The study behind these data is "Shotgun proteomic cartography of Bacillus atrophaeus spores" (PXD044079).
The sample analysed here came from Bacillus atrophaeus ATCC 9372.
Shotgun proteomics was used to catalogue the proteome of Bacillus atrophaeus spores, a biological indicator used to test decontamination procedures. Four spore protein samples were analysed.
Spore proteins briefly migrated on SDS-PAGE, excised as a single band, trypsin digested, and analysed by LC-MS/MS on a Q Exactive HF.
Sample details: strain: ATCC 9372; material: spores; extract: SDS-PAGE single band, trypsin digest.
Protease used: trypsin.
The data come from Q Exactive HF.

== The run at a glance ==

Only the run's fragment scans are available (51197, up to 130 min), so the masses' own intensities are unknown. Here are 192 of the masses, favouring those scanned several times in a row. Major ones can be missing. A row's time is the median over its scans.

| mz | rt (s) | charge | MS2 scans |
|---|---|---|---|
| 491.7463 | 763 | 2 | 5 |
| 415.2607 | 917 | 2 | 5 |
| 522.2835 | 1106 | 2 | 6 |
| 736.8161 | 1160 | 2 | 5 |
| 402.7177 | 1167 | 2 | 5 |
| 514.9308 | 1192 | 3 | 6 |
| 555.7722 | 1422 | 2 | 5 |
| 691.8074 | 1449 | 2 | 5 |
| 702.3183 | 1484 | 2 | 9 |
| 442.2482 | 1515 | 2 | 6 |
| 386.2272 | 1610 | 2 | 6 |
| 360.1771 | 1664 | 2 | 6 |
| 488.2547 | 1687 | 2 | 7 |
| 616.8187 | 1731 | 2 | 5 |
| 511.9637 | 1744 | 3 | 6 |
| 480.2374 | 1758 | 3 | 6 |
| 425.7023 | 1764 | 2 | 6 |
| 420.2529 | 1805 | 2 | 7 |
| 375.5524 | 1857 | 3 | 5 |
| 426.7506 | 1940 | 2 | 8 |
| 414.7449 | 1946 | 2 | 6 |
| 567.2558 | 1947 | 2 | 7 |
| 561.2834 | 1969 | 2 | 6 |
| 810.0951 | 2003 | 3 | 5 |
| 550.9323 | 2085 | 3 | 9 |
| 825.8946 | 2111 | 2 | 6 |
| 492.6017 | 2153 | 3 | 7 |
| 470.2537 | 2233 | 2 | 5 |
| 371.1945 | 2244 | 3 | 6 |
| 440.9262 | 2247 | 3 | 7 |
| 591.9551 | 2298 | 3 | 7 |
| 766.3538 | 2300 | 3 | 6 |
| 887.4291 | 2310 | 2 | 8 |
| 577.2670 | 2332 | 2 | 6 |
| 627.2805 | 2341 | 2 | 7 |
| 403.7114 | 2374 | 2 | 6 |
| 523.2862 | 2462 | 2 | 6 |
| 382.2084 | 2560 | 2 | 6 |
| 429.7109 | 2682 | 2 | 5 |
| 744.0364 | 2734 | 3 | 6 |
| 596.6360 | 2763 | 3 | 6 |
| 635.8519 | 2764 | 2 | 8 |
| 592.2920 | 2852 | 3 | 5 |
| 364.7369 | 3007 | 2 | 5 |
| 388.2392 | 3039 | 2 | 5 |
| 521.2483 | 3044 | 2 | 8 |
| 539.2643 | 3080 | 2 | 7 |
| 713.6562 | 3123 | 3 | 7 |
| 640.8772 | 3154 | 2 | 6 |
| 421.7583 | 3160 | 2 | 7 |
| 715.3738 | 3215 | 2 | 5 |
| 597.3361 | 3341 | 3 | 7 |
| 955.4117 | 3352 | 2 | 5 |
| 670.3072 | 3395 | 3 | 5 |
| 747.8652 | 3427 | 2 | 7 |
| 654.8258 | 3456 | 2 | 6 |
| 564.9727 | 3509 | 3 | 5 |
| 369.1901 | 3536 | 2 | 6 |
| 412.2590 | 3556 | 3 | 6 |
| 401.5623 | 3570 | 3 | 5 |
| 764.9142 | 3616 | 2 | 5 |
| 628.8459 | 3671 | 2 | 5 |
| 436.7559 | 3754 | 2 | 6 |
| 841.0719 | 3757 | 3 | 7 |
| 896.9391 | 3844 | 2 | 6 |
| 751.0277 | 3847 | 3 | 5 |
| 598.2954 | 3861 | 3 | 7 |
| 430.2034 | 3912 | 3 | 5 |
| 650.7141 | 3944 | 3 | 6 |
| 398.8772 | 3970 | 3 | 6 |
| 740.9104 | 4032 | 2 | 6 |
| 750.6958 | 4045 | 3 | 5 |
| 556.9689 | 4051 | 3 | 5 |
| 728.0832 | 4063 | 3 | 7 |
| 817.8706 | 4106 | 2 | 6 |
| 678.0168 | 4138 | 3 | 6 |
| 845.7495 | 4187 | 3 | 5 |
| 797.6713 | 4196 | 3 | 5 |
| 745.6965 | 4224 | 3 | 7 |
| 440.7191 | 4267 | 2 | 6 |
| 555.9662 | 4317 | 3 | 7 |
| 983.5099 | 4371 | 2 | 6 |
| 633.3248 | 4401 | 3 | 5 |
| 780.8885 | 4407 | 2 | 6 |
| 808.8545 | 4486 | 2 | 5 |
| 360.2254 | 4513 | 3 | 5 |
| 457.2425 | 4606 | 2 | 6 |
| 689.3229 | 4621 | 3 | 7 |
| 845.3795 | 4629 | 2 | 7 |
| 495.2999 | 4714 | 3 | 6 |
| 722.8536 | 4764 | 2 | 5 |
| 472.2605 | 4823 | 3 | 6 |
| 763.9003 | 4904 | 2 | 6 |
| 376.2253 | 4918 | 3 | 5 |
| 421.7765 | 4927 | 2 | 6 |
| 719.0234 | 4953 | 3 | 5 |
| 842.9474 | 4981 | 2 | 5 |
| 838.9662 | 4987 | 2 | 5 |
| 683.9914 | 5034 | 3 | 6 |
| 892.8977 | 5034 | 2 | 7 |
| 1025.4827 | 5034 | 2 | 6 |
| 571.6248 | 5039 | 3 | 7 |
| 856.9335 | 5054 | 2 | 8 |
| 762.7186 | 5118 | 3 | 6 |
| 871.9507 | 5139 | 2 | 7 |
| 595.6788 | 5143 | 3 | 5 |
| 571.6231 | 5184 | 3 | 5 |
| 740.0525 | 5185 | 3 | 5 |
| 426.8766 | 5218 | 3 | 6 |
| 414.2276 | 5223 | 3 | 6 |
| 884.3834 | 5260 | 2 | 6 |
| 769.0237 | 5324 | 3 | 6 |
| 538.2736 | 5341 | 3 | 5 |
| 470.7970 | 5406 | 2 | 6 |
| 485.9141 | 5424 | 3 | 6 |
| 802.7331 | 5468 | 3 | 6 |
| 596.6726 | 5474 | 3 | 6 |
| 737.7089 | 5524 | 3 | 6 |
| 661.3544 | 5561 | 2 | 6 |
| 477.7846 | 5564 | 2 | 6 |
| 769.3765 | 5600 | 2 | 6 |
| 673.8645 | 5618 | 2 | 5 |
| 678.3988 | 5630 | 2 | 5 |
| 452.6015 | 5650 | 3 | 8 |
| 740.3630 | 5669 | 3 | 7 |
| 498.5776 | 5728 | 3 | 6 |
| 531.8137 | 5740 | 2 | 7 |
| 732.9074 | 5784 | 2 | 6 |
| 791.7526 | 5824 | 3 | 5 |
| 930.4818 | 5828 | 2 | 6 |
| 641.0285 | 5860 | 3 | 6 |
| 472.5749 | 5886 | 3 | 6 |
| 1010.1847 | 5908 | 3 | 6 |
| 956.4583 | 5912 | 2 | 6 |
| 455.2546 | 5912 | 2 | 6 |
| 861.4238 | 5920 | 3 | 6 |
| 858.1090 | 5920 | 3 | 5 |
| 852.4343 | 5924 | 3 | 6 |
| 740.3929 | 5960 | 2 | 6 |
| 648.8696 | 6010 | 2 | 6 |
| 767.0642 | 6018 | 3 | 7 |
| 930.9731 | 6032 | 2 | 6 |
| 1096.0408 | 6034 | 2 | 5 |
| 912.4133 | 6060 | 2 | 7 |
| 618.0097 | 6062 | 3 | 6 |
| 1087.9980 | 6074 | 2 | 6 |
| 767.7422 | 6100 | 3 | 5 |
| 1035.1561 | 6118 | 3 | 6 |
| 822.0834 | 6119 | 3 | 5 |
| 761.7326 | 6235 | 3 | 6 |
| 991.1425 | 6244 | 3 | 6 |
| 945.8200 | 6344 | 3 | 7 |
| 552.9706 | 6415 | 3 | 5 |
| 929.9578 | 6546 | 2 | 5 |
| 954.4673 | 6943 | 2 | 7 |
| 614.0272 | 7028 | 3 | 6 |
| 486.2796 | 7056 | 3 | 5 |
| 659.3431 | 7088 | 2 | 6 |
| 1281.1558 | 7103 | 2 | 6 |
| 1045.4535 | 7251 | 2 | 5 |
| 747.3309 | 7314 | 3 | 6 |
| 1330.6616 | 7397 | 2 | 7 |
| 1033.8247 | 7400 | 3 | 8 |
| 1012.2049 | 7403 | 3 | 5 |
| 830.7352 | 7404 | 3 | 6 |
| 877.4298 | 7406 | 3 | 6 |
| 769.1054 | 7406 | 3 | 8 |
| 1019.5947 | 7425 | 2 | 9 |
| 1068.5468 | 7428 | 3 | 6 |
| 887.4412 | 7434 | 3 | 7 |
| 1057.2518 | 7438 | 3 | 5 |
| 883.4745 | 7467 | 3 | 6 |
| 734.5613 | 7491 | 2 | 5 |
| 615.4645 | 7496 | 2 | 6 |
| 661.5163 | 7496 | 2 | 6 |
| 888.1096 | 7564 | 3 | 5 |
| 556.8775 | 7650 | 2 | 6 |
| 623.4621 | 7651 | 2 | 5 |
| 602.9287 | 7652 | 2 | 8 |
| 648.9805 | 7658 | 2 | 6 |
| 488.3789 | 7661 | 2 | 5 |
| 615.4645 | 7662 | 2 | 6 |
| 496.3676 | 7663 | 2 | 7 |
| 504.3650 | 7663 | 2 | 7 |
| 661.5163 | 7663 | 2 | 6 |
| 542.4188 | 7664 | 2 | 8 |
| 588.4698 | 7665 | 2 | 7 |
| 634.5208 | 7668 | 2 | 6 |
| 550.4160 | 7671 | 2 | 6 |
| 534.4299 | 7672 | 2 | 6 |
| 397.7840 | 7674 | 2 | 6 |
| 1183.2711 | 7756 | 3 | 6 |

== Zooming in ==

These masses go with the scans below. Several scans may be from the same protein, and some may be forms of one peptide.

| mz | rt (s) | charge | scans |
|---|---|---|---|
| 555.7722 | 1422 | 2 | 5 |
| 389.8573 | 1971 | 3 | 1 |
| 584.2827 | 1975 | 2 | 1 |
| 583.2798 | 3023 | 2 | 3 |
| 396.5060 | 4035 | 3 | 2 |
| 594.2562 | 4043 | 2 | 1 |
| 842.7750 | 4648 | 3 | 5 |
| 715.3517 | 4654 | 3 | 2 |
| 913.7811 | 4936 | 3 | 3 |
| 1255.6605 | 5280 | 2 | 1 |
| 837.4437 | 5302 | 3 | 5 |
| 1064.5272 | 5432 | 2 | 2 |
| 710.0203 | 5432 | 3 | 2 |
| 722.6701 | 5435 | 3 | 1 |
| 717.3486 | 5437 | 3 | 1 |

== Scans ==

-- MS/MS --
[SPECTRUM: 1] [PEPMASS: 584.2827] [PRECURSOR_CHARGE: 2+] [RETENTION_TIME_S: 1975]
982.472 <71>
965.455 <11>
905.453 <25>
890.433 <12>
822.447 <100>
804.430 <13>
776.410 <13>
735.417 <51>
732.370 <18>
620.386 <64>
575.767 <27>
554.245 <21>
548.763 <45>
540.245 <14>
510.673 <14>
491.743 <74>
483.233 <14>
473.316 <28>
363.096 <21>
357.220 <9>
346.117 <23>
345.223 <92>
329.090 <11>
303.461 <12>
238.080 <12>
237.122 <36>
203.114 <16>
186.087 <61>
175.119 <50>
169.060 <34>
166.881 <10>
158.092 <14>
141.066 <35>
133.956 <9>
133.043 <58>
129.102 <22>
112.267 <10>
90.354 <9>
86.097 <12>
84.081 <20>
Hits:
  ANC(cam)SDFKGLR 0.99
From: Cell wall hydrolase (BATR1942_19960, A0ABM5M444)
Peak identities: 84.081 = Imm-K-NH3 | 86.097 = Imm-L/I | 133.043 = Imm-C(cam) | 158.092 = a(2) | 169.060 = b(2)-NH3 | 175.119 = y(1) | 186.087 = b(2) | 329.090 = b(3)-NH3 | 345.223 = y(3) | 346.117 = b(3) | 363.096 = int C(cam)SD | 473.316 = y(4) | 483.233 = y(8)-NH3++ | 491.743 = y(8)++ | 540.245 = y(9)-NH3++ | 548.763 = y(9)++ | 575.767 = prec-NH3++ | 620.386 = y(5) | 735.417 = y(6) | 804.430 = y(7)-H2O | 822.447 = y(7) | 965.455 = y(8)-NH3 | 982.472 = y(8)

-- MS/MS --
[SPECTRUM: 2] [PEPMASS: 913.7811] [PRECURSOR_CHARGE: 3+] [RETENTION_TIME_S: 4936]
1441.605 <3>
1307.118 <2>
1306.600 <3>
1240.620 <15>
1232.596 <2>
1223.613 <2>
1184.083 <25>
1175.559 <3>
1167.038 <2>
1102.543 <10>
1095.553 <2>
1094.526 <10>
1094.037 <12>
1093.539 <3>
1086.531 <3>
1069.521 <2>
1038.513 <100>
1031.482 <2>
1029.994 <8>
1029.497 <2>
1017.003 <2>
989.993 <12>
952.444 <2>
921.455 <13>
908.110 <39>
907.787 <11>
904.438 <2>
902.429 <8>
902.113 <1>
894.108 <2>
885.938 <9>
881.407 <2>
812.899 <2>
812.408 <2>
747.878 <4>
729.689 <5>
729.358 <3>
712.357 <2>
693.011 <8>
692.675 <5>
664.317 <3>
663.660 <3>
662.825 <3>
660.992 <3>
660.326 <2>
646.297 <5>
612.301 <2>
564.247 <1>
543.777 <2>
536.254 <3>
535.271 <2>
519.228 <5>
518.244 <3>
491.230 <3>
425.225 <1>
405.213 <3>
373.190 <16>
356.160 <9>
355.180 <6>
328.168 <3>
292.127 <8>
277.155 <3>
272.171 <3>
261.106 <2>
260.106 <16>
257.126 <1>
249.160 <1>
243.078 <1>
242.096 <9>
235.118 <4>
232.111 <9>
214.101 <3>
Hits:
  QMIYQPHAFEAVTHGYFYQRPR 0.99
From: Cell wall hydrolase (BATR1942_19960, A0ABM5M444)
Peak identities: 232.111 = a(2) | 235.118 = int PH | 242.096 = b(2)-H2O | 243.078 = b(2)-NH3 | 249.160 = int IY-CO | 260.106 = b(2) | 272.171 = y(2) | 277.155 = int IY | 292.127 = int YQ | 355.180 = b(3)-H2O | 356.160 = b(3)-NH3 | 373.190 = b(3) | 405.213 = int IYQ | 425.225 = y(6)-NH3++ | 518.244 = b(4)-H2O | 519.228 = b(4)-NH3 | 535.271 = y(8)-NH3++ | 536.254 = b(4) | 543.777 = y(8)++ | 612.301 = y(9)++ | 646.297 = b(5)-H2O | 662.825 = y(10)++ | 664.317 = b(5) | 712.357 = y(11)++ | 747.878 = y(12)++ | 812.408 = y(13)++ | 881.407 = b(7)-NH3 | 885.938 = y(14)++ | 907.787 = prec-H2O+++ | 908.110 = prec-NH3+++ | 921.455 = y(15)++ | 952.444 = b(8)-NH3 | 989.993 = y(16)++ | 1029.497 = y(17)-H2O++ | 1029.994 = y(17)-NH3++ | 1038.513 = y(17)++ | 1069.521 = y(8)-NH3 | 1086.531 = y(8) | 1093.539 = y(18)-H2O++ | 1094.037 = y(18)-NH3++ | 1102.543 = y(18)++ | 1175.559 = y(19)-NH3++ | 1184.083 = y(19)++ | 1223.613 = y(9) | 1240.620 = y(20)++

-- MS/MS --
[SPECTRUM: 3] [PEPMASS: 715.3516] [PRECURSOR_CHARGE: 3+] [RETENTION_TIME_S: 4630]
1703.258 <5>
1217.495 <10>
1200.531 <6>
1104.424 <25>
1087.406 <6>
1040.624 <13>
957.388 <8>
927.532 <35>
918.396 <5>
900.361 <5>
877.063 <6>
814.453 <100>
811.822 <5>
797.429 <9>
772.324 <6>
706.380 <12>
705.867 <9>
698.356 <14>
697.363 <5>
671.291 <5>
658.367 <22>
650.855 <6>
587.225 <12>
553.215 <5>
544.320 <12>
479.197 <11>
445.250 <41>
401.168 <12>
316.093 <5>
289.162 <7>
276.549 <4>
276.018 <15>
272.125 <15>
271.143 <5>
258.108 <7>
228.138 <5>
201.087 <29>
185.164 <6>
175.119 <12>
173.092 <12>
Hits:
  AEAEGEGQQGM(ox)LLVGNVGVNR 0.99
From: Cell wall hydrolase (BATR1942_19960, A0ABM5M444)
Peak identities: 173.092 = a(2) | 175.119 = y(1) | 201.087 = b(2) | 258.108 = int AEG | 272.125 = b(3) | 289.162 = y(2) | 401.168 = b(4) | 445.250 = y(4) | 544.320 = y(5) | 587.225 = b(6) | 658.367 = y(6) | 698.356 = y(7)-NH3 | 772.324 = b(8) | 797.429 = y(8)-NH3 | 814.453 = y(8) | 900.361 = b(9) | 927.532 = y(9) | 957.388 = b(10) | 1040.624 = y(10) | 1087.406 = b(11)-NH3 | 1104.424 = b(11) | 1217.495 = b(12)

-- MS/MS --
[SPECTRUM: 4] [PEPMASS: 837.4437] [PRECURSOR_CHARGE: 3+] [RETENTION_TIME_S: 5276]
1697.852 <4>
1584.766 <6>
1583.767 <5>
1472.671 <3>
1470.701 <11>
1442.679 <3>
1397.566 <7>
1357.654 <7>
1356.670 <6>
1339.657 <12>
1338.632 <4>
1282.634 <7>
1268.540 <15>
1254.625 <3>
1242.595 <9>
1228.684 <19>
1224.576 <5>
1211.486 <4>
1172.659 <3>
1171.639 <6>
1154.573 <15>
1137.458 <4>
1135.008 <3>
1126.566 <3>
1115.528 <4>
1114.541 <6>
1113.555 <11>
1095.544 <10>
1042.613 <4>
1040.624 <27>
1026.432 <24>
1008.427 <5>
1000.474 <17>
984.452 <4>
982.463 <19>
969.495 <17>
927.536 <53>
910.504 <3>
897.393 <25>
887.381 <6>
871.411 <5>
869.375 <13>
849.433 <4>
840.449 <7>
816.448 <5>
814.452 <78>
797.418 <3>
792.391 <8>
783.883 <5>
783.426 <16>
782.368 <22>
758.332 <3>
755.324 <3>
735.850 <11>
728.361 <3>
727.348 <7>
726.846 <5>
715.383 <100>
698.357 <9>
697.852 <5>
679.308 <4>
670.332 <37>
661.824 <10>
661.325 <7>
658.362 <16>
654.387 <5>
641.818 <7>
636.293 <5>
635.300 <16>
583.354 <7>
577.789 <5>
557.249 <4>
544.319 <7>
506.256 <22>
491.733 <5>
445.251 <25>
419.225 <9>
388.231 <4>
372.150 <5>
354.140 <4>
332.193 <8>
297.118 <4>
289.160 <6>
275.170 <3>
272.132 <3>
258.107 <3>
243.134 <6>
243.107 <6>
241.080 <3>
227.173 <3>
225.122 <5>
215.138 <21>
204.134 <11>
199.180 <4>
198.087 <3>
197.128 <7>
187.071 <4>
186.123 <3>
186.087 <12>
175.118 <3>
Relative to scan 3, this peptide measures about 366.28 Da heavier. Recurring here: scan 3's y(1), y(2), y(4), y(5), y(6), y(8), y(9) and y(10). Shifted by that mass: that scan's b(11) to 1470.701 (b(14) here), b(12) to 1583.767 (b(15) here).
Hits:
  LLRAEAEGEGQQGMLLVGNVGVNR 0.99
From: Cell wall hydrolase (BATR1942_19960, A0ABM5M444)
Peak identities: 175.118 = y(1) | 186.087 = int GQ | 187.071 = int EG | 199.180 = a(2) | 227.173 = b(2) | 258.107 = int AEG | 272.132 = y(2)-NH3 | 289.160 = y(2) | 372.150 = int GEGQ | 388.231 = y(3) | 445.251 = y(4) | 544.319 = y(5) | 577.789 = b(11)++ | 583.354 = b(5) | 641.818 = b(12)++ | 654.387 = b(6) | 658.362 = y(6) | 661.325 = b(13)-H2O++ | 661.824 = b(13)-NH3++ | 670.332 = b(13)++ | 698.357 = y(7)-NH3 | 715.383 = y(7) | 726.846 = b(14)-H2O++ | 727.348 = b(14)-NH3++ | 735.850 = b(14)++ | 783.426 = b(7) | 783.883 = b(15)-NH3++ | 792.391 = b(15)++ | 797.418 = y(8)-NH3 | 814.452 = y(8) | 840.449 = b(8) | 910.504 = y(9)-NH3 | 927.536 = y(9) | 969.495 = b(9) | 1040.624 = y(10) | 1154.573 = b(11) | 1171.639 = y(11) | 1228.684 = y(12) | 1282.634 = b(12) | 1339.657 = b(13) | 1470.701 = b(14) | 1583.767 = b(15) | 1584.766 = b(15) 13C
Further peaks fit a co-eluting peptide: EIETYHNLLEGGQEDFESSGAGK, charge 3, m/z 837.38; its peaks: 204.134 = y(2) | 243.134 = b(2) | 275.170 = y(3) | 332.193 = y(4) | 419.225 = y(5) | 506.256 = y(6) | 635.300 = y(7) | 782.368 = y(8) | 887.381 = b(7) | 897.393 = y(9) | 1000.474 = b(8) | 1026.432 = y(10) | 1113.555 = b(9) | 1242.595 = b(10) | 1268.540 = y(13)

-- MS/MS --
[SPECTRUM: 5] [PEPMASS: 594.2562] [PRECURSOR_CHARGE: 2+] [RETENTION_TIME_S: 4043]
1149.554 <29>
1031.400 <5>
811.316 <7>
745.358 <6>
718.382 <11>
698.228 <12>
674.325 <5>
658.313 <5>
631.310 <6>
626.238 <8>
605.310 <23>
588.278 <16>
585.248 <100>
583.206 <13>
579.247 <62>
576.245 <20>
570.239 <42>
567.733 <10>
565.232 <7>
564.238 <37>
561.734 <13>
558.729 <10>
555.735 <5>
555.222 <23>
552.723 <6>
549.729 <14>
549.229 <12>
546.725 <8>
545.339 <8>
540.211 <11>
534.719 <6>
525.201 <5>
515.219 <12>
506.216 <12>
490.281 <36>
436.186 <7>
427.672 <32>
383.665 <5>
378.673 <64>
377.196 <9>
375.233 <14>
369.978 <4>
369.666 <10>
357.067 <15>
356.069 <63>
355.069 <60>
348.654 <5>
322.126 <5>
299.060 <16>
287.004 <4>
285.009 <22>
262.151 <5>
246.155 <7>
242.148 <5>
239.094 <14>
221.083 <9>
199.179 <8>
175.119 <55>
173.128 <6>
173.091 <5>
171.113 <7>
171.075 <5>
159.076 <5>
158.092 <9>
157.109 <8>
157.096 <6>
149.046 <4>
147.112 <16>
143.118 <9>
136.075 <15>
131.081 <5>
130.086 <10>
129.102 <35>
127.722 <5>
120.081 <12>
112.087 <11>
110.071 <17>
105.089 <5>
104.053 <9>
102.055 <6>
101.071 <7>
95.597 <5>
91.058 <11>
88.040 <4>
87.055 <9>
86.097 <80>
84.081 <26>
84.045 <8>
Hits:
  ASSADIDLMAR, carrying a calcium ion in place of two protons (+37.947 Da) at an undetermined site 0.90
From: Cell wall hydrolase (BATR1942_19960, A0ABM5M444)
Peak identities: 86.097 = Imm-L/I | 88.040 = Imm-D | 104.053 = Imm-M | 112.087 = Imm-R-NH3 | 131.081 = a(2) | 157.109 = y(1)-H2O | 158.092 = y(1)-NH3 | 159.076 = b(2) | 175.119 = y(1) | 246.155 = y(2) | 377.196 = y(3) | 427.672 = y(7)-NH3++ | 436.186 = y(7)++ | 490.281 = y(4) | 506.216 = y(9)-H2O++ | 515.219 = y(9)++ | 549.729 = y(10)-H2O++ | 558.729 = y(10)++ | 583.206 = b(6) | 585.248 = prec-H2O++ | 588.278 = y(5)-NH3 | 605.310 = y(5) | 698.228 = b(7) | 718.382 = y(6) | 811.316 = b(8)

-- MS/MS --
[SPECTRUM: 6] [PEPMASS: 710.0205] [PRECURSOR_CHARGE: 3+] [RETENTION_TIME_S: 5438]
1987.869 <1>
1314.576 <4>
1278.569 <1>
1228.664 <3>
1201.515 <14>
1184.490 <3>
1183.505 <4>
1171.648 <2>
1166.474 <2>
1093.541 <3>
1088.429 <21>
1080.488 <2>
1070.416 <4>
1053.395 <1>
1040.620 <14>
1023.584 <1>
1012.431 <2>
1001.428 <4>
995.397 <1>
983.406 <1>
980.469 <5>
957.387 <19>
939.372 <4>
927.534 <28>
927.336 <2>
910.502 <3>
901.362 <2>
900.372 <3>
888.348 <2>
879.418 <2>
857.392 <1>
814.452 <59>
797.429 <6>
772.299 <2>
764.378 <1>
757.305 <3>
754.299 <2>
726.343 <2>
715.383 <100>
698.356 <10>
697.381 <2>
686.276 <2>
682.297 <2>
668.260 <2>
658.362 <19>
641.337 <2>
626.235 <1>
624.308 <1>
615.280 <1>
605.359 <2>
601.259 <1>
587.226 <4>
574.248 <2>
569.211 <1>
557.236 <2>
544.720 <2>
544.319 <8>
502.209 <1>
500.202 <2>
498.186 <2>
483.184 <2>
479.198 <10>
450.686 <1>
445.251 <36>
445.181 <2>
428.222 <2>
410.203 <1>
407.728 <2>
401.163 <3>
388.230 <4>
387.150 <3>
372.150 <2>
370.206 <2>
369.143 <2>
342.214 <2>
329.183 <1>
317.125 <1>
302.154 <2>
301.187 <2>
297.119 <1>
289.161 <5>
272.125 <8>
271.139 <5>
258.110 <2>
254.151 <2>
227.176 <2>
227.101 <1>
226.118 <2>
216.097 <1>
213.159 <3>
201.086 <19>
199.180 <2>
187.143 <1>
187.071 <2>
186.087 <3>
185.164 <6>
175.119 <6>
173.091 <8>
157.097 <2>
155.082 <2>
Compared with scan 3, the neutral mass is about 15.99 Da lighter. The peaks in common include that scan's y(1), y(2), y(4), y(5), y(6), y(8), y(9) and y(10). Shifted by that mass: scan 3's b(11) to 1088.429, b(12) to 1201.515.
Hits:
  AEAEGEGQQGMLLVGNVGVNR 0.99
From: Cell wall hydrolase (BATR1942_19960, A0ABM5M444)
Peak identities: 157.097 = int VG | 173.091 = a(2) | 175.119 = y(1) | 185.164 = int LV-CO | 186.087 = int GQ | 187.071 = int EG | 199.180 = int LL-CO | 201.086 = b(2) | 213.159 = int LV | 227.176 = int LL | 258.110 = int AEG | 271.139 = int VGN | 272.125 = b(3) | 289.161 = y(2) | 302.154 = int GML | 317.125 = int QGM | 370.206 = int VGNV | 372.150 = int GEGQ | 387.150 = int EAEG | 388.230 = y(3) | 401.163 = b(4) | 407.728 = y(8)++ | 428.222 = y(4)-NH3 | 445.251 = y(4) | 544.319 = y(5) | 587.226 = b(6) | 626.235 = b(7)-H2O | 641.337 = y(6)-NH3 | 658.362 = y(6) | 698.356 = y(7)-NH3 | 715.383 = y(7) | 754.299 = b(8)-H2O | 797.429 = y(8)-NH3 | 814.452 = y(8) | 900.372 = b(9) | 910.502 = y(9)-NH3 | 927.534 = y(9) | 939.372 = b(10)-H2O | 957.387 = b(10) | 1023.584 = y(10)-NH3 | 1040.620 = y(10) | 1070.416 = b(11)-H2O | 1088.429 = b(11) | 1171.648 = y(11) | 1183.505 = b(12)-H2O | 1184.490 = b(12)-NH3 | 1201.515 = b(12)

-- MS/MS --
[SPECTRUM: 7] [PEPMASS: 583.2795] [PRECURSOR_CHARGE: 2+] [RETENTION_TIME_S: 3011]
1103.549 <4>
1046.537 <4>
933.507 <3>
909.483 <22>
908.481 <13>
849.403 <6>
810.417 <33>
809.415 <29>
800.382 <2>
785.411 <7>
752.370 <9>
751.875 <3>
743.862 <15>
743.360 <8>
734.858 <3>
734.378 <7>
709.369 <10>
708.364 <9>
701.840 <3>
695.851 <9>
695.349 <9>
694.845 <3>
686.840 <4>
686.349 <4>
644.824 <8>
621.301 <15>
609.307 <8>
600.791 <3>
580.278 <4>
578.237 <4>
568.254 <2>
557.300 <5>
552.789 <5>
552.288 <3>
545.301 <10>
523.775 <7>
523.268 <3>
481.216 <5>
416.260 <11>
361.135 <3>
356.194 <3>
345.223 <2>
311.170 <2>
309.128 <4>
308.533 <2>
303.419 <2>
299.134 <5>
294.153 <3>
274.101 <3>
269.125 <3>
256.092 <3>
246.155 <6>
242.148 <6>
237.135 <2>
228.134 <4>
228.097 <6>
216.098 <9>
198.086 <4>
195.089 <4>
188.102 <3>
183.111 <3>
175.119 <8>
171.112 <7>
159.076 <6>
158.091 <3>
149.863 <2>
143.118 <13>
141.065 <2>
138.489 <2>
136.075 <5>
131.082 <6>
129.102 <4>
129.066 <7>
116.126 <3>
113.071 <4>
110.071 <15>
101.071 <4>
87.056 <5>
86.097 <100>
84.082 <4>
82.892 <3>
Relative to scan 5, the neutral mass is about 21.95 Da lighter. Shared peaks include that scan's b(2), y(1) and y(2).
Hits:
  ASSADIDLM(ox)AR 0.99
From: Cell wall hydrolase (BATR1942_19960, A0ABM5M444)
Peak identities: 86.097 = Imm-L/I | 131.082 = a(2) | 141.065 = b(2)-H2O | 158.091 = y(1)-NH3 | 159.076 = b(2) | 175.119 = y(1) | 228.097 = b(3)-H2O | 246.155 = y(2) | 256.092 = int SAD-H2O | 274.101 = int SAD | 299.134 = b(4)-H2O | 361.135 = int SSAD | 557.300 = y(5)-CH4SO | 621.301 = y(5) | 734.378 = y(6) | 785.411 = y(7)-CH4SO | 849.403 = y(7)
Further peaks fit a co-eluting peptide: AGLNTANGHVTYEAVAR, charge 3, m/z 581.96; its peaks: 129.066 = b(2) | 242.148 = b(3) | 345.223 = y(3) | 356.194 = b(4) | 416.260 = y(4) | 545.301 = y(5) | 708.364 = y(6) | 809.415 = y(7) | 908.481 = y(8)

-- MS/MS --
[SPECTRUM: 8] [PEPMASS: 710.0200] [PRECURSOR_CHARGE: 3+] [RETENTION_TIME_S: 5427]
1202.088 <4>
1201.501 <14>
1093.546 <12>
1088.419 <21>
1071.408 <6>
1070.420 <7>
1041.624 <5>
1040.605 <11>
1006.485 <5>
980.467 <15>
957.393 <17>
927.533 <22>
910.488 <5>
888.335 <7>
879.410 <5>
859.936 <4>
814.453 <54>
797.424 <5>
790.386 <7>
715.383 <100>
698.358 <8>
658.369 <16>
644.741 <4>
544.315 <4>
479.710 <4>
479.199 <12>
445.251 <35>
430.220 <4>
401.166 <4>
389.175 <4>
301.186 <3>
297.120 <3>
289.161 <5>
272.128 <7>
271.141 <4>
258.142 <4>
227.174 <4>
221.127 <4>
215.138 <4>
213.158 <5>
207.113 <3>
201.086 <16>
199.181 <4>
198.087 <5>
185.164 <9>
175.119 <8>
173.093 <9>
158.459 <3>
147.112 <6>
The same precursor as scan 6 and at about the same time. Recurring here: that scan's y(2), y(4), y(5), y(6), y(7), y(8), y(9) and y(10).
Hits:
  AEAEGEGQQGMLLVGNVGVNR 0.99
From: Cell wall hydrolase (BATR1942_19960, A0ABM5M444)
Peak identities: 173.093 = a(2) | 175.119 = y(1) | 185.164 = int LV-CO | 199.181 = int LL-CO | 201.086 = b(2) | 213.158 = int LV | 227.174 = int LL | 271.141 = int VGN | 272.128 = b(3) | 289.161 = y(2) | 401.166 = b(4) | 445.251 = y(4) | 544.315 = y(5) | 658.369 = y(6) | 698.358 = y(7)-NH3 | 715.383 = y(7) | 797.424 = y(8)-NH3 | 814.453 = y(8) | 927.533 = y(9) | 957.393 = b(10) | 1040.605 = y(10) | 1070.420 = b(11)-H2O | 1071.408 = b(11)-NH3 | 1088.419 = b(11) | 1201.501 = b(12)

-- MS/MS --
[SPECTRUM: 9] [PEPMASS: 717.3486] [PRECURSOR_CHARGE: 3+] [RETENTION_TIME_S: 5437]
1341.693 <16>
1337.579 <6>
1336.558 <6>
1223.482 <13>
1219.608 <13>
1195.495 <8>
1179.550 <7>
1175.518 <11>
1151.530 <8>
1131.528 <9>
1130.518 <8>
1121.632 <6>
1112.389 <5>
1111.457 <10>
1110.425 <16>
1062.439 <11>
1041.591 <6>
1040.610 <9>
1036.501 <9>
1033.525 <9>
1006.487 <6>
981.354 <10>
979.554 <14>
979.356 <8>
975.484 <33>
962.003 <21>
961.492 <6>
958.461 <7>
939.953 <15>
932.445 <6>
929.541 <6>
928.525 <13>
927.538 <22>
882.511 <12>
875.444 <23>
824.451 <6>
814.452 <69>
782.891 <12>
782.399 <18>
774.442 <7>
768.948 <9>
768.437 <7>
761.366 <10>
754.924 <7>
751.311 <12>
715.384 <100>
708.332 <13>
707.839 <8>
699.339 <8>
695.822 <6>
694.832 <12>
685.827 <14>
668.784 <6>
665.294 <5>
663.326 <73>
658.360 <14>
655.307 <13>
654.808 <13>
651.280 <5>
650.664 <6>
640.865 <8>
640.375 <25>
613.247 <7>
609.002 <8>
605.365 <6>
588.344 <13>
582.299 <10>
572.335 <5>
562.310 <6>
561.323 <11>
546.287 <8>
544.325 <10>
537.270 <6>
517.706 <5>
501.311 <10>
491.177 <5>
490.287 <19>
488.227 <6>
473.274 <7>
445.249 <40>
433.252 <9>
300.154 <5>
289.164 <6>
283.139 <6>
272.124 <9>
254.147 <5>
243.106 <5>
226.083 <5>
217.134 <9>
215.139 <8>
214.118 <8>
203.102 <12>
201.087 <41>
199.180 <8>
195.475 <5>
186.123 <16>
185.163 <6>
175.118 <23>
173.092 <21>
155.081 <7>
Against scan 6, the neutral mass is about 21.98 Da heavier. The peaks in common include scan 6's y(2), y(4), y(5), y(6), y(7), y(8), y(9) and y(10). Moved by the same mass: that scan's b(10) to 979.356, b(11) to 1110.425, b(12) to 1223.482.
Hits:
  AEAEGEGQQGMLLVGNVGVNR with a sodium ion in place of a proton (+21.982 Da); the site is not settled 0.90
From: Cell wall hydrolase (BATR1942_19960, A0ABM5M444)
Peak identities: 173.092 = a(2) | 175.118 = y(1) | 201.087 = b(2) | 272.124 = b(3) | 289.164 = y(2) | 445.249 = y(4) | 544.325 = y(5) | 658.360 = y(6) | 715.384 = y(7) | 814.452 = y(8) | 875.444 = y(17)++ | 927.538 = y(9) | 939.953 = y(18)++ | 975.484 = y(19)++ | 979.356 = b(10) | 1040.610 = y(10) | 1110.425 = b(11) | 1195.495 = a(12) | 1223.482 = b(12) | 1336.558 = b(13)

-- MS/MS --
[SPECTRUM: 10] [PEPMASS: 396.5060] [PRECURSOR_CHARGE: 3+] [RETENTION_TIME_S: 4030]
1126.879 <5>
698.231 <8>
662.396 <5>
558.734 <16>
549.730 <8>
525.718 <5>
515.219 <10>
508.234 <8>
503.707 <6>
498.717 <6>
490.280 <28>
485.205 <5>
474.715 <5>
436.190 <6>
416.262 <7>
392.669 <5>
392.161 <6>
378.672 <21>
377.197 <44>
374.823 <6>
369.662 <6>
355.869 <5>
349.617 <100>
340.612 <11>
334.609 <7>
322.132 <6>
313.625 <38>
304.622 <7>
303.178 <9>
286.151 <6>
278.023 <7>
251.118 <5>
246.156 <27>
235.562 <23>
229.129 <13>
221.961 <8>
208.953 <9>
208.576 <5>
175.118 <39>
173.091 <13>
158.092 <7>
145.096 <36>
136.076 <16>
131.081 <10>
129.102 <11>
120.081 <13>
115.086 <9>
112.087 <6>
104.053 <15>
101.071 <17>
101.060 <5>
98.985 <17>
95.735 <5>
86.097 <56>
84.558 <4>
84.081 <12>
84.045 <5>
Same neutral mass as scan 5, at another charge and at about the same time. A modification may sit on another residue here, which would move the fragments between the two sites. Recurring here: that scan's b(7), y(1), y(2), y(3), y(4), y(7)++, y(9)++ and y(10)++.
Hits:
  ASSADIDLMAR, carrying a calcium ion in place of two protons (+37.947 Da) at an undetermined site 0.90
From: Cell wall hydrolase (BATR1942_19960, A0ABM5M444)
Peak identities: 86.097 = Imm-L/I | 104.053 = Imm-M | 112.087 = Imm-R-NH3 | 131.081 = a(2) | 158.092 = y(1)-NH3 | 175.118 = y(1) | 229.129 = y(2)-NH3 | 246.156 = y(2) | 322.132 = y(5)++ | 369.662 = y(6)-H2O++ | 377.197 = y(3) | 378.672 = y(6)++ | 436.190 = y(7)++ | 490.280 = y(4) | 515.219 = y(9)++ | 549.730 = y(10)-H2O++ | 558.734 = y(10)++ | 698.231 = b(7)

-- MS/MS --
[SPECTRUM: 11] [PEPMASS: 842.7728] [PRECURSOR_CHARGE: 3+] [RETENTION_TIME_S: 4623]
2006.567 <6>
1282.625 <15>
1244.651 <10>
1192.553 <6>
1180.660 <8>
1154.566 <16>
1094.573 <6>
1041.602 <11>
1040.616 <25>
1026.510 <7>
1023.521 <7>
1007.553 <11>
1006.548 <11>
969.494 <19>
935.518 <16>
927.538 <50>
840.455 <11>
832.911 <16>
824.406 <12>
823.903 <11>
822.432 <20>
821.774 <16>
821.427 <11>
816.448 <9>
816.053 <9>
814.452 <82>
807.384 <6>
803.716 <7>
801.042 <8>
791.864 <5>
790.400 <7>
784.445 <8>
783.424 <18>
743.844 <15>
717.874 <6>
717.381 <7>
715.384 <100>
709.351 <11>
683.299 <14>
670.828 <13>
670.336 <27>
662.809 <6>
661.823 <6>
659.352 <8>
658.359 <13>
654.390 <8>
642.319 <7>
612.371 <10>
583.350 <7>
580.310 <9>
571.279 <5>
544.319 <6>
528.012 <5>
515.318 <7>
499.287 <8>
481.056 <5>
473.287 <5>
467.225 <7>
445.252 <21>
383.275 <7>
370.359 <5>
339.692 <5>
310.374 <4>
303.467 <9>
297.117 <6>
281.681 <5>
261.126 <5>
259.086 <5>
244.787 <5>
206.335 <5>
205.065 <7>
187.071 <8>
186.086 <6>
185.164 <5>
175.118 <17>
Against scan 4, this peptide measures about 15.99 Da heavier. Shared peaks include scan 4's y(1), y(4), y(5), y(6), y(7), y(8), y(9) and y(10). Shifted by that mass, divided by the ion's charge: that scan's b(14)++ to 743.844.
Hits:
  LLRAEAEGEGQQGM(ox)LLVGNVGVNR 0.99
From: Cell wall hydrolase (BATR1942_19960, A0ABM5M444)
Peak identities: 175.118 = y(1) | 186.086 = int GQ | 187.071 = int EG | 205.065 = int GM(ox) | 261.126 = int M(ox)L | 383.275 = b(3) | 445.252 = y(4) | 544.319 = y(5) | 583.350 = b(5) | 654.390 = b(6) | 658.359 = y(6) | 661.823 = b(13)-NH3++ | 670.336 = b(13)++ | 715.384 = y(7) | 743.844 = b(14)++ | 783.424 = b(7) | 791.864 = b(15)-NH3++ | 814.452 = y(8) | 822.432 = b(8)-H2O | 840.455 = b(8) | 927.538 = y(9) | 969.494 = b(9) | 1026.510 = b(10) | 1040.616 = y(10) | 1154.566 = b(11) | 1282.625 = b(12)

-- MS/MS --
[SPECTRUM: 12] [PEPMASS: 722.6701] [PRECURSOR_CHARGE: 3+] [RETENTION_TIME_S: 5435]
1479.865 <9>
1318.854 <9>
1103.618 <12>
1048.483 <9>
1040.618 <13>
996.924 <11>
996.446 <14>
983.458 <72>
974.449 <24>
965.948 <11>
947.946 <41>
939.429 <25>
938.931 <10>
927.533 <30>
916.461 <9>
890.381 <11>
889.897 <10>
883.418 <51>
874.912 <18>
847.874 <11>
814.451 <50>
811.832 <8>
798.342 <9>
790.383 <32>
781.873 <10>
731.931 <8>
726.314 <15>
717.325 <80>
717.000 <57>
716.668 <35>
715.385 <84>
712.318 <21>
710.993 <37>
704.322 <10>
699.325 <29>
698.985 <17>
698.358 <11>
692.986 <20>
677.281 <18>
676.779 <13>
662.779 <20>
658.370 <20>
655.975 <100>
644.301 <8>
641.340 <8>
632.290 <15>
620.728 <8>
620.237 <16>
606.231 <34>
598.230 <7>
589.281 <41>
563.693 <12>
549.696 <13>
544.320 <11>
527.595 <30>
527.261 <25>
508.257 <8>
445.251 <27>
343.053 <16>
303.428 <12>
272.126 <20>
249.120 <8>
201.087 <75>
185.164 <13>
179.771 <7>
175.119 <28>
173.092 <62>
Relative to scan 6, this peptide measures about 37.95 Da heavier. Recurring here: that scan's b(3), y(1), y(4), y(5), y(7), y(8), y(9) and y(10).
Hits:
  AEAEGEGQQGMLLVGNVGVNR with a calcium ion in place of two protons (+37.947 Da) (unlocalised) 0.90
From: Cell wall hydrolase (BATR1942_19960, A0ABM5M444)
Peak identities: 173.092 = a(2) | 175.119 = y(1) | 201.087 = b(2) | 272.126 = b(3) | 445.251 = y(4) | 544.320 = y(5) | 641.340 = y(6)-NH3 | 655.975 = y(19)+++ | 698.358 = y(7)-NH3 | 698.985 = y(20)+++ | 699.325 = y(20)+++ 13C | 715.385 = y(7) | 716.668 = prec-H2O+++ | 717.000 = prec-H2O+++ 13C | 814.451 = y(8) | 874.912 = y(17)-NH3++ | 883.418 = y(17)++ | 927.533 = y(9) | 938.931 = y(18)-H2O++ | 939.429 = y(18)-NH3++ | 947.946 = y(18)++ | 974.449 = y(19)-H2O++ | 983.458 = y(19)++ | 1040.618 = y(10)

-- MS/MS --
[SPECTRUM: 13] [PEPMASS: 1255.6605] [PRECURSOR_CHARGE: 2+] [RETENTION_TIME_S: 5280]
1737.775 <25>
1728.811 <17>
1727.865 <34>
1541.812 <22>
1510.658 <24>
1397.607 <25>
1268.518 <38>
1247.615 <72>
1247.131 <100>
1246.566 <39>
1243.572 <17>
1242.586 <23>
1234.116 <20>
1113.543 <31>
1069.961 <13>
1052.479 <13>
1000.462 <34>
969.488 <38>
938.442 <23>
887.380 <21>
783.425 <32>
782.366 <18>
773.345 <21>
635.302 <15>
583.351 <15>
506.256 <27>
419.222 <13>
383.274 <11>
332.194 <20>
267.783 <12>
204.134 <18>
The same neutral mass as scan 4, at another charge and at about the same time. The peaks in common include that scan's b(5), b(7) and b(9).
Hits:
  LLRAEAEGEGQQGMLLVGNVGVNR 0.60
  other 0.40
From: Cell wall hydrolase (BATR1942_19960, A0ABM5M444), if the peptide is right
Peak identities: 383.274 = b(3) | 583.351 = b(5) | 783.425 = b(7) | 969.488 = b(9) | 1247.131 = prec-NH3++ | 1541.812 = y(15) | 1727.865 = y(17)
Further peaks fit a co-eluting peptide: EIETYHNLLEGGQEDFESSGAGK, charge 2, m/z 1255.57; its peaks: 204.134 = y(2) | 419.222 = y(5) | 887.380 = b(7) | 1000.462 = b(8) | 1113.543 = b(9) | 1242.586 = b(10) | 1268.518 = y(13) | 1510.658 = y(15) | 1737.775 = y(17)

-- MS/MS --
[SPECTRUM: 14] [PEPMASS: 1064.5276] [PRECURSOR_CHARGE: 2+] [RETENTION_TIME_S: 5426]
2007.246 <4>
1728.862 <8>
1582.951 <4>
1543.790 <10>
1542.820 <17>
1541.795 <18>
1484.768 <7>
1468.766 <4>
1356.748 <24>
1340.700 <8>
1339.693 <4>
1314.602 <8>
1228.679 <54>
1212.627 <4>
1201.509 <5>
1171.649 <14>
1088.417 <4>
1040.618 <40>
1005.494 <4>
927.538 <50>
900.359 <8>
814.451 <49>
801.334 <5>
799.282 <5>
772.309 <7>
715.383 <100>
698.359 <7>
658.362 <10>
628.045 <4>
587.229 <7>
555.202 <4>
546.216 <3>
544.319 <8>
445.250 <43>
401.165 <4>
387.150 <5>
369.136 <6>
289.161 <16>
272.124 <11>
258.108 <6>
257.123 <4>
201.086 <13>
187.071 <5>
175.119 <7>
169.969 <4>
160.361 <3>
The same neutral mass as scan 6, at another charge and at about the same time. The peaks in common include scan 6's y(4), y(5), y(6), y(7), y(8), y(9), y(10) and y(11).
Hits:
  AEAEGEGQQGMLLVGNVGVNR 0.99
From: Cell wall hydrolase (BATR1942_19960, A0ABM5M444)
Peak identities: 175.119 = y(1) | 187.071 = int EG | 201.086 = b(2) | 257.123 = int QQ | 258.108 = int AEG | 272.124 = b(3) | 289.161 = y(2) | 387.150 = int EAEG | 401.165 = b(4) | 445.250 = y(4) | 544.319 = y(5) | 587.229 = b(6) | 658.362 = y(6) | 698.359 = y(7)-NH3 | 715.383 = y(7) | 772.309 = b(8) | 814.451 = y(8) | 900.359 = b(9) | 927.538 = y(9) | 1040.618 = y(10) | 1088.417 = b(11) | 1171.649 = y(11) | 1201.509 = b(12) | 1228.679 = y(12) | 1314.602 = b(13) | 1356.748 = y(13)

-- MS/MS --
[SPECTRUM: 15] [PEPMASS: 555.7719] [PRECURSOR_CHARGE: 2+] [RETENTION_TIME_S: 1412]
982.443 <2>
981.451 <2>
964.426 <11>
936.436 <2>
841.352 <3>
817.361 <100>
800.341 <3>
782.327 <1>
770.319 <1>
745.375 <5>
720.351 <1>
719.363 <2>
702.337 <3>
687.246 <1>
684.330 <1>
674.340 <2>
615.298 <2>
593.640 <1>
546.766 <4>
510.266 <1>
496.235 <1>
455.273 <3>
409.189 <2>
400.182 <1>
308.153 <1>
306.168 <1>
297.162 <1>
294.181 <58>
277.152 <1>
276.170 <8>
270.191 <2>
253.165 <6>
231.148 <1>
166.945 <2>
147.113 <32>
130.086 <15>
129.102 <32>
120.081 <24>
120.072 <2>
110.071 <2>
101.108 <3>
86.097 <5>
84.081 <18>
Hits:
  LRANC(cam)SDFK 0.99
From: Cell wall hydrolase (BATR1942_19960, A0ABM5M444)
Peak identities: 84.081 = Imm-K-NH3 | 86.097 = Imm-L/I | 101.108 = Imm-K | 120.081 = Imm-F | 129.102 = y(1)-H2O | 130.086 = y(1)-NH3 | 147.113 = y(1) | 253.165 = b(2)-NH3 | 270.191 = b(2) | 276.170 = y(2)-H2O | 277.152 = y(2)-NH3 | 294.181 = y(2) | 308.153 = b(5)++ | 400.182 = b(7)-H2O++ | 409.189 = b(7)++ | 455.273 = b(4) | 496.235 = y(4) | 546.766 = prec-H2O++ | 615.298 = b(5) | 674.340 = a(6) | 684.330 = b(6)-H2O | 702.337 = b(6) | 770.319 = y(6) | 800.341 = b(7)-NH3 | 817.361 = b(7) | 841.352 = y(7) | 936.436 = a(8) | 964.426 = b(8)

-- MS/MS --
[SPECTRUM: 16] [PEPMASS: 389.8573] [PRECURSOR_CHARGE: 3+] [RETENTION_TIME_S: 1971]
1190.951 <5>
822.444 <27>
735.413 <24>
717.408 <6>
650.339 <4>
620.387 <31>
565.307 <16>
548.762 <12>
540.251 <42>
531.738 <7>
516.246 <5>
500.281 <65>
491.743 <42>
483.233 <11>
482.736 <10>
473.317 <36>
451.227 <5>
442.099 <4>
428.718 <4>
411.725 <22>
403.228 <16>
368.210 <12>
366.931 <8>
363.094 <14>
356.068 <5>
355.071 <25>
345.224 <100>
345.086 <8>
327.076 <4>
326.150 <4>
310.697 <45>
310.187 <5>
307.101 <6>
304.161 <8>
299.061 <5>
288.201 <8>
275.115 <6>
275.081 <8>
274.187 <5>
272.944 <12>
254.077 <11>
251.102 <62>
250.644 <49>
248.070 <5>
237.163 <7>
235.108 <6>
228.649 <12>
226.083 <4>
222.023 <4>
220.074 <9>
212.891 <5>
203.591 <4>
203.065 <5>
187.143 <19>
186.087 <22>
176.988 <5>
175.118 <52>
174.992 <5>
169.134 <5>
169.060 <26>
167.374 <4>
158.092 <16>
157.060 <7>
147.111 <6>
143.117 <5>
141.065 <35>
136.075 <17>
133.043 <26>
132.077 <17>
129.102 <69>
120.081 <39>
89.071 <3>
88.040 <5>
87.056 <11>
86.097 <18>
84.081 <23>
The same neutral mass as scan 1, at another charge and at about the same time. The peaks in common include scan 1's y(1), y(3), y(4), y(5), y(6), y(7), y(8)++ and y(9)++.
Hits:
  ANC(cam)SDFKGLR 0.99
From: Cell wall hydrolase (BATR1942_19960, A0ABM5M444)
Peak identities: 84.081 = Imm-K-NH3 | 86.097 = Imm-L/I | 87.056 = Imm-N | 88.040 = Imm-D | 120.081 = Imm-F | 133.043 = Imm-C(cam) | 158.092 = a(2) | 169.060 = b(2)-NH3 | 175.118 = y(1) | 186.087 = b(2) | 203.065 = int SD | 220.074 = int C(cam)S-CO | 228.649 = y(4)-NH3++ | 237.163 = y(4)++ | 248.070 = int C(cam)S | 275.081 = int NC(cam) | 288.201 = y(2) | 310.697 = y(5)++ | 345.086 = int C(cam)SD-H2O | 345.224 = y(3) | 363.094 = int C(cam)SD | 368.210 = y(6)++ | 411.725 = y(7)++ | 473.317 = y(4) | 482.736 = y(8)-H2O++ | 483.233 = y(8)-NH3++ | 491.743 = y(8)++ | 540.251 = y(9)-NH3++ | 548.762 = y(9)++ | 620.387 = y(5) | 717.408 = y(6)-H2O | 735.413 = y(6) | 822.444 = y(7)

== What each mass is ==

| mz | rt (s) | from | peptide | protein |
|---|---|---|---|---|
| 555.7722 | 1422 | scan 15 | LRANC(cam)SDFK | Cell wall hydrolase (A0ABM5M444) |
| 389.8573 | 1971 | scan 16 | ANC(cam)SDFKGLR | Cell wall hydrolase (A0ABM5M444) |
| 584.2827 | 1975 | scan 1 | ANC(cam)SDFKGLR | Cell wall hydrolase (A0ABM5M444) |
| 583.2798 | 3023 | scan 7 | ASSADIDLM(ox)AR | Cell wall hydrolase (A0ABM5M444) |
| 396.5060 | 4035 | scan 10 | ASSADIDLMAR with a calcium ion in place of two protons (+37.947 Da); the site is not settled | Cell wall hydrolase (A0ABM5M444) |
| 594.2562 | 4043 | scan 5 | ASSADIDLMAR and a calcium ion in place of two protons (+37.947 Da), position not fixed by the fragments | Cell wall hydrolase (A0ABM5M444) |
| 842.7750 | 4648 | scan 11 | LLRAEAEGEGQQGM(ox)LLVGNVGVNR | Cell wall hydrolase (A0ABM5M444) |
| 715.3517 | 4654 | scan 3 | AEAEGEGQQGM(ox)LLVGNVGVNR | Cell wall hydrolase (A0ABM5M444) |
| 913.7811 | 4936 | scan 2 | QMIYQPHAFEAVTHGYFYQRPR | Cell wall hydrolase (A0ABM5M444) |
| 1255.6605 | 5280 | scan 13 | LLRAEAEGEGQQGMLLVGNVGVNR (uncertain) | Cell wall hydrolase (A0ABM5M444), if the peptide is right |
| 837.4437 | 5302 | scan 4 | LLRAEAEGEGQQGMLLVGNVGVNR | Cell wall hydrolase (A0ABM5M444) |
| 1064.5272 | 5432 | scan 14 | AEAEGEGQQGMLLVGNVGVNR | Cell wall hydrolase (A0ABM5M444) |
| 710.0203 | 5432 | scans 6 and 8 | AEAEGEGQQGMLLVGNVGVNR | Cell wall hydrolase (A0ABM5M444) |
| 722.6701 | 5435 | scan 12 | AEAEGEGQQGMLLVGNVGVNR with a calcium ion in place of two protons (+37.947 Da); the site is not settled | Cell wall hydrolase (A0ABM5M444) |
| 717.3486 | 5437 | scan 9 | AEAEGEGQQGMLLVGNVGVNR and a sodium ion in place of a proton (+21.982 Da), position not fixed by the fragments | Cell wall hydrolase (A0ABM5M444) |

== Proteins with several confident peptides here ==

- Scans 1, 2, 3, 4, 5, 6, 7, 8, 9, 10, 11, 12, 14, 15 and 16: 6 peptides of Cell wall hydrolase (BATR1942_19960, A0ABM5M444). These scans cover residues 6-52 and 56-77 of its 142 residues. Scan 13 may belong here too.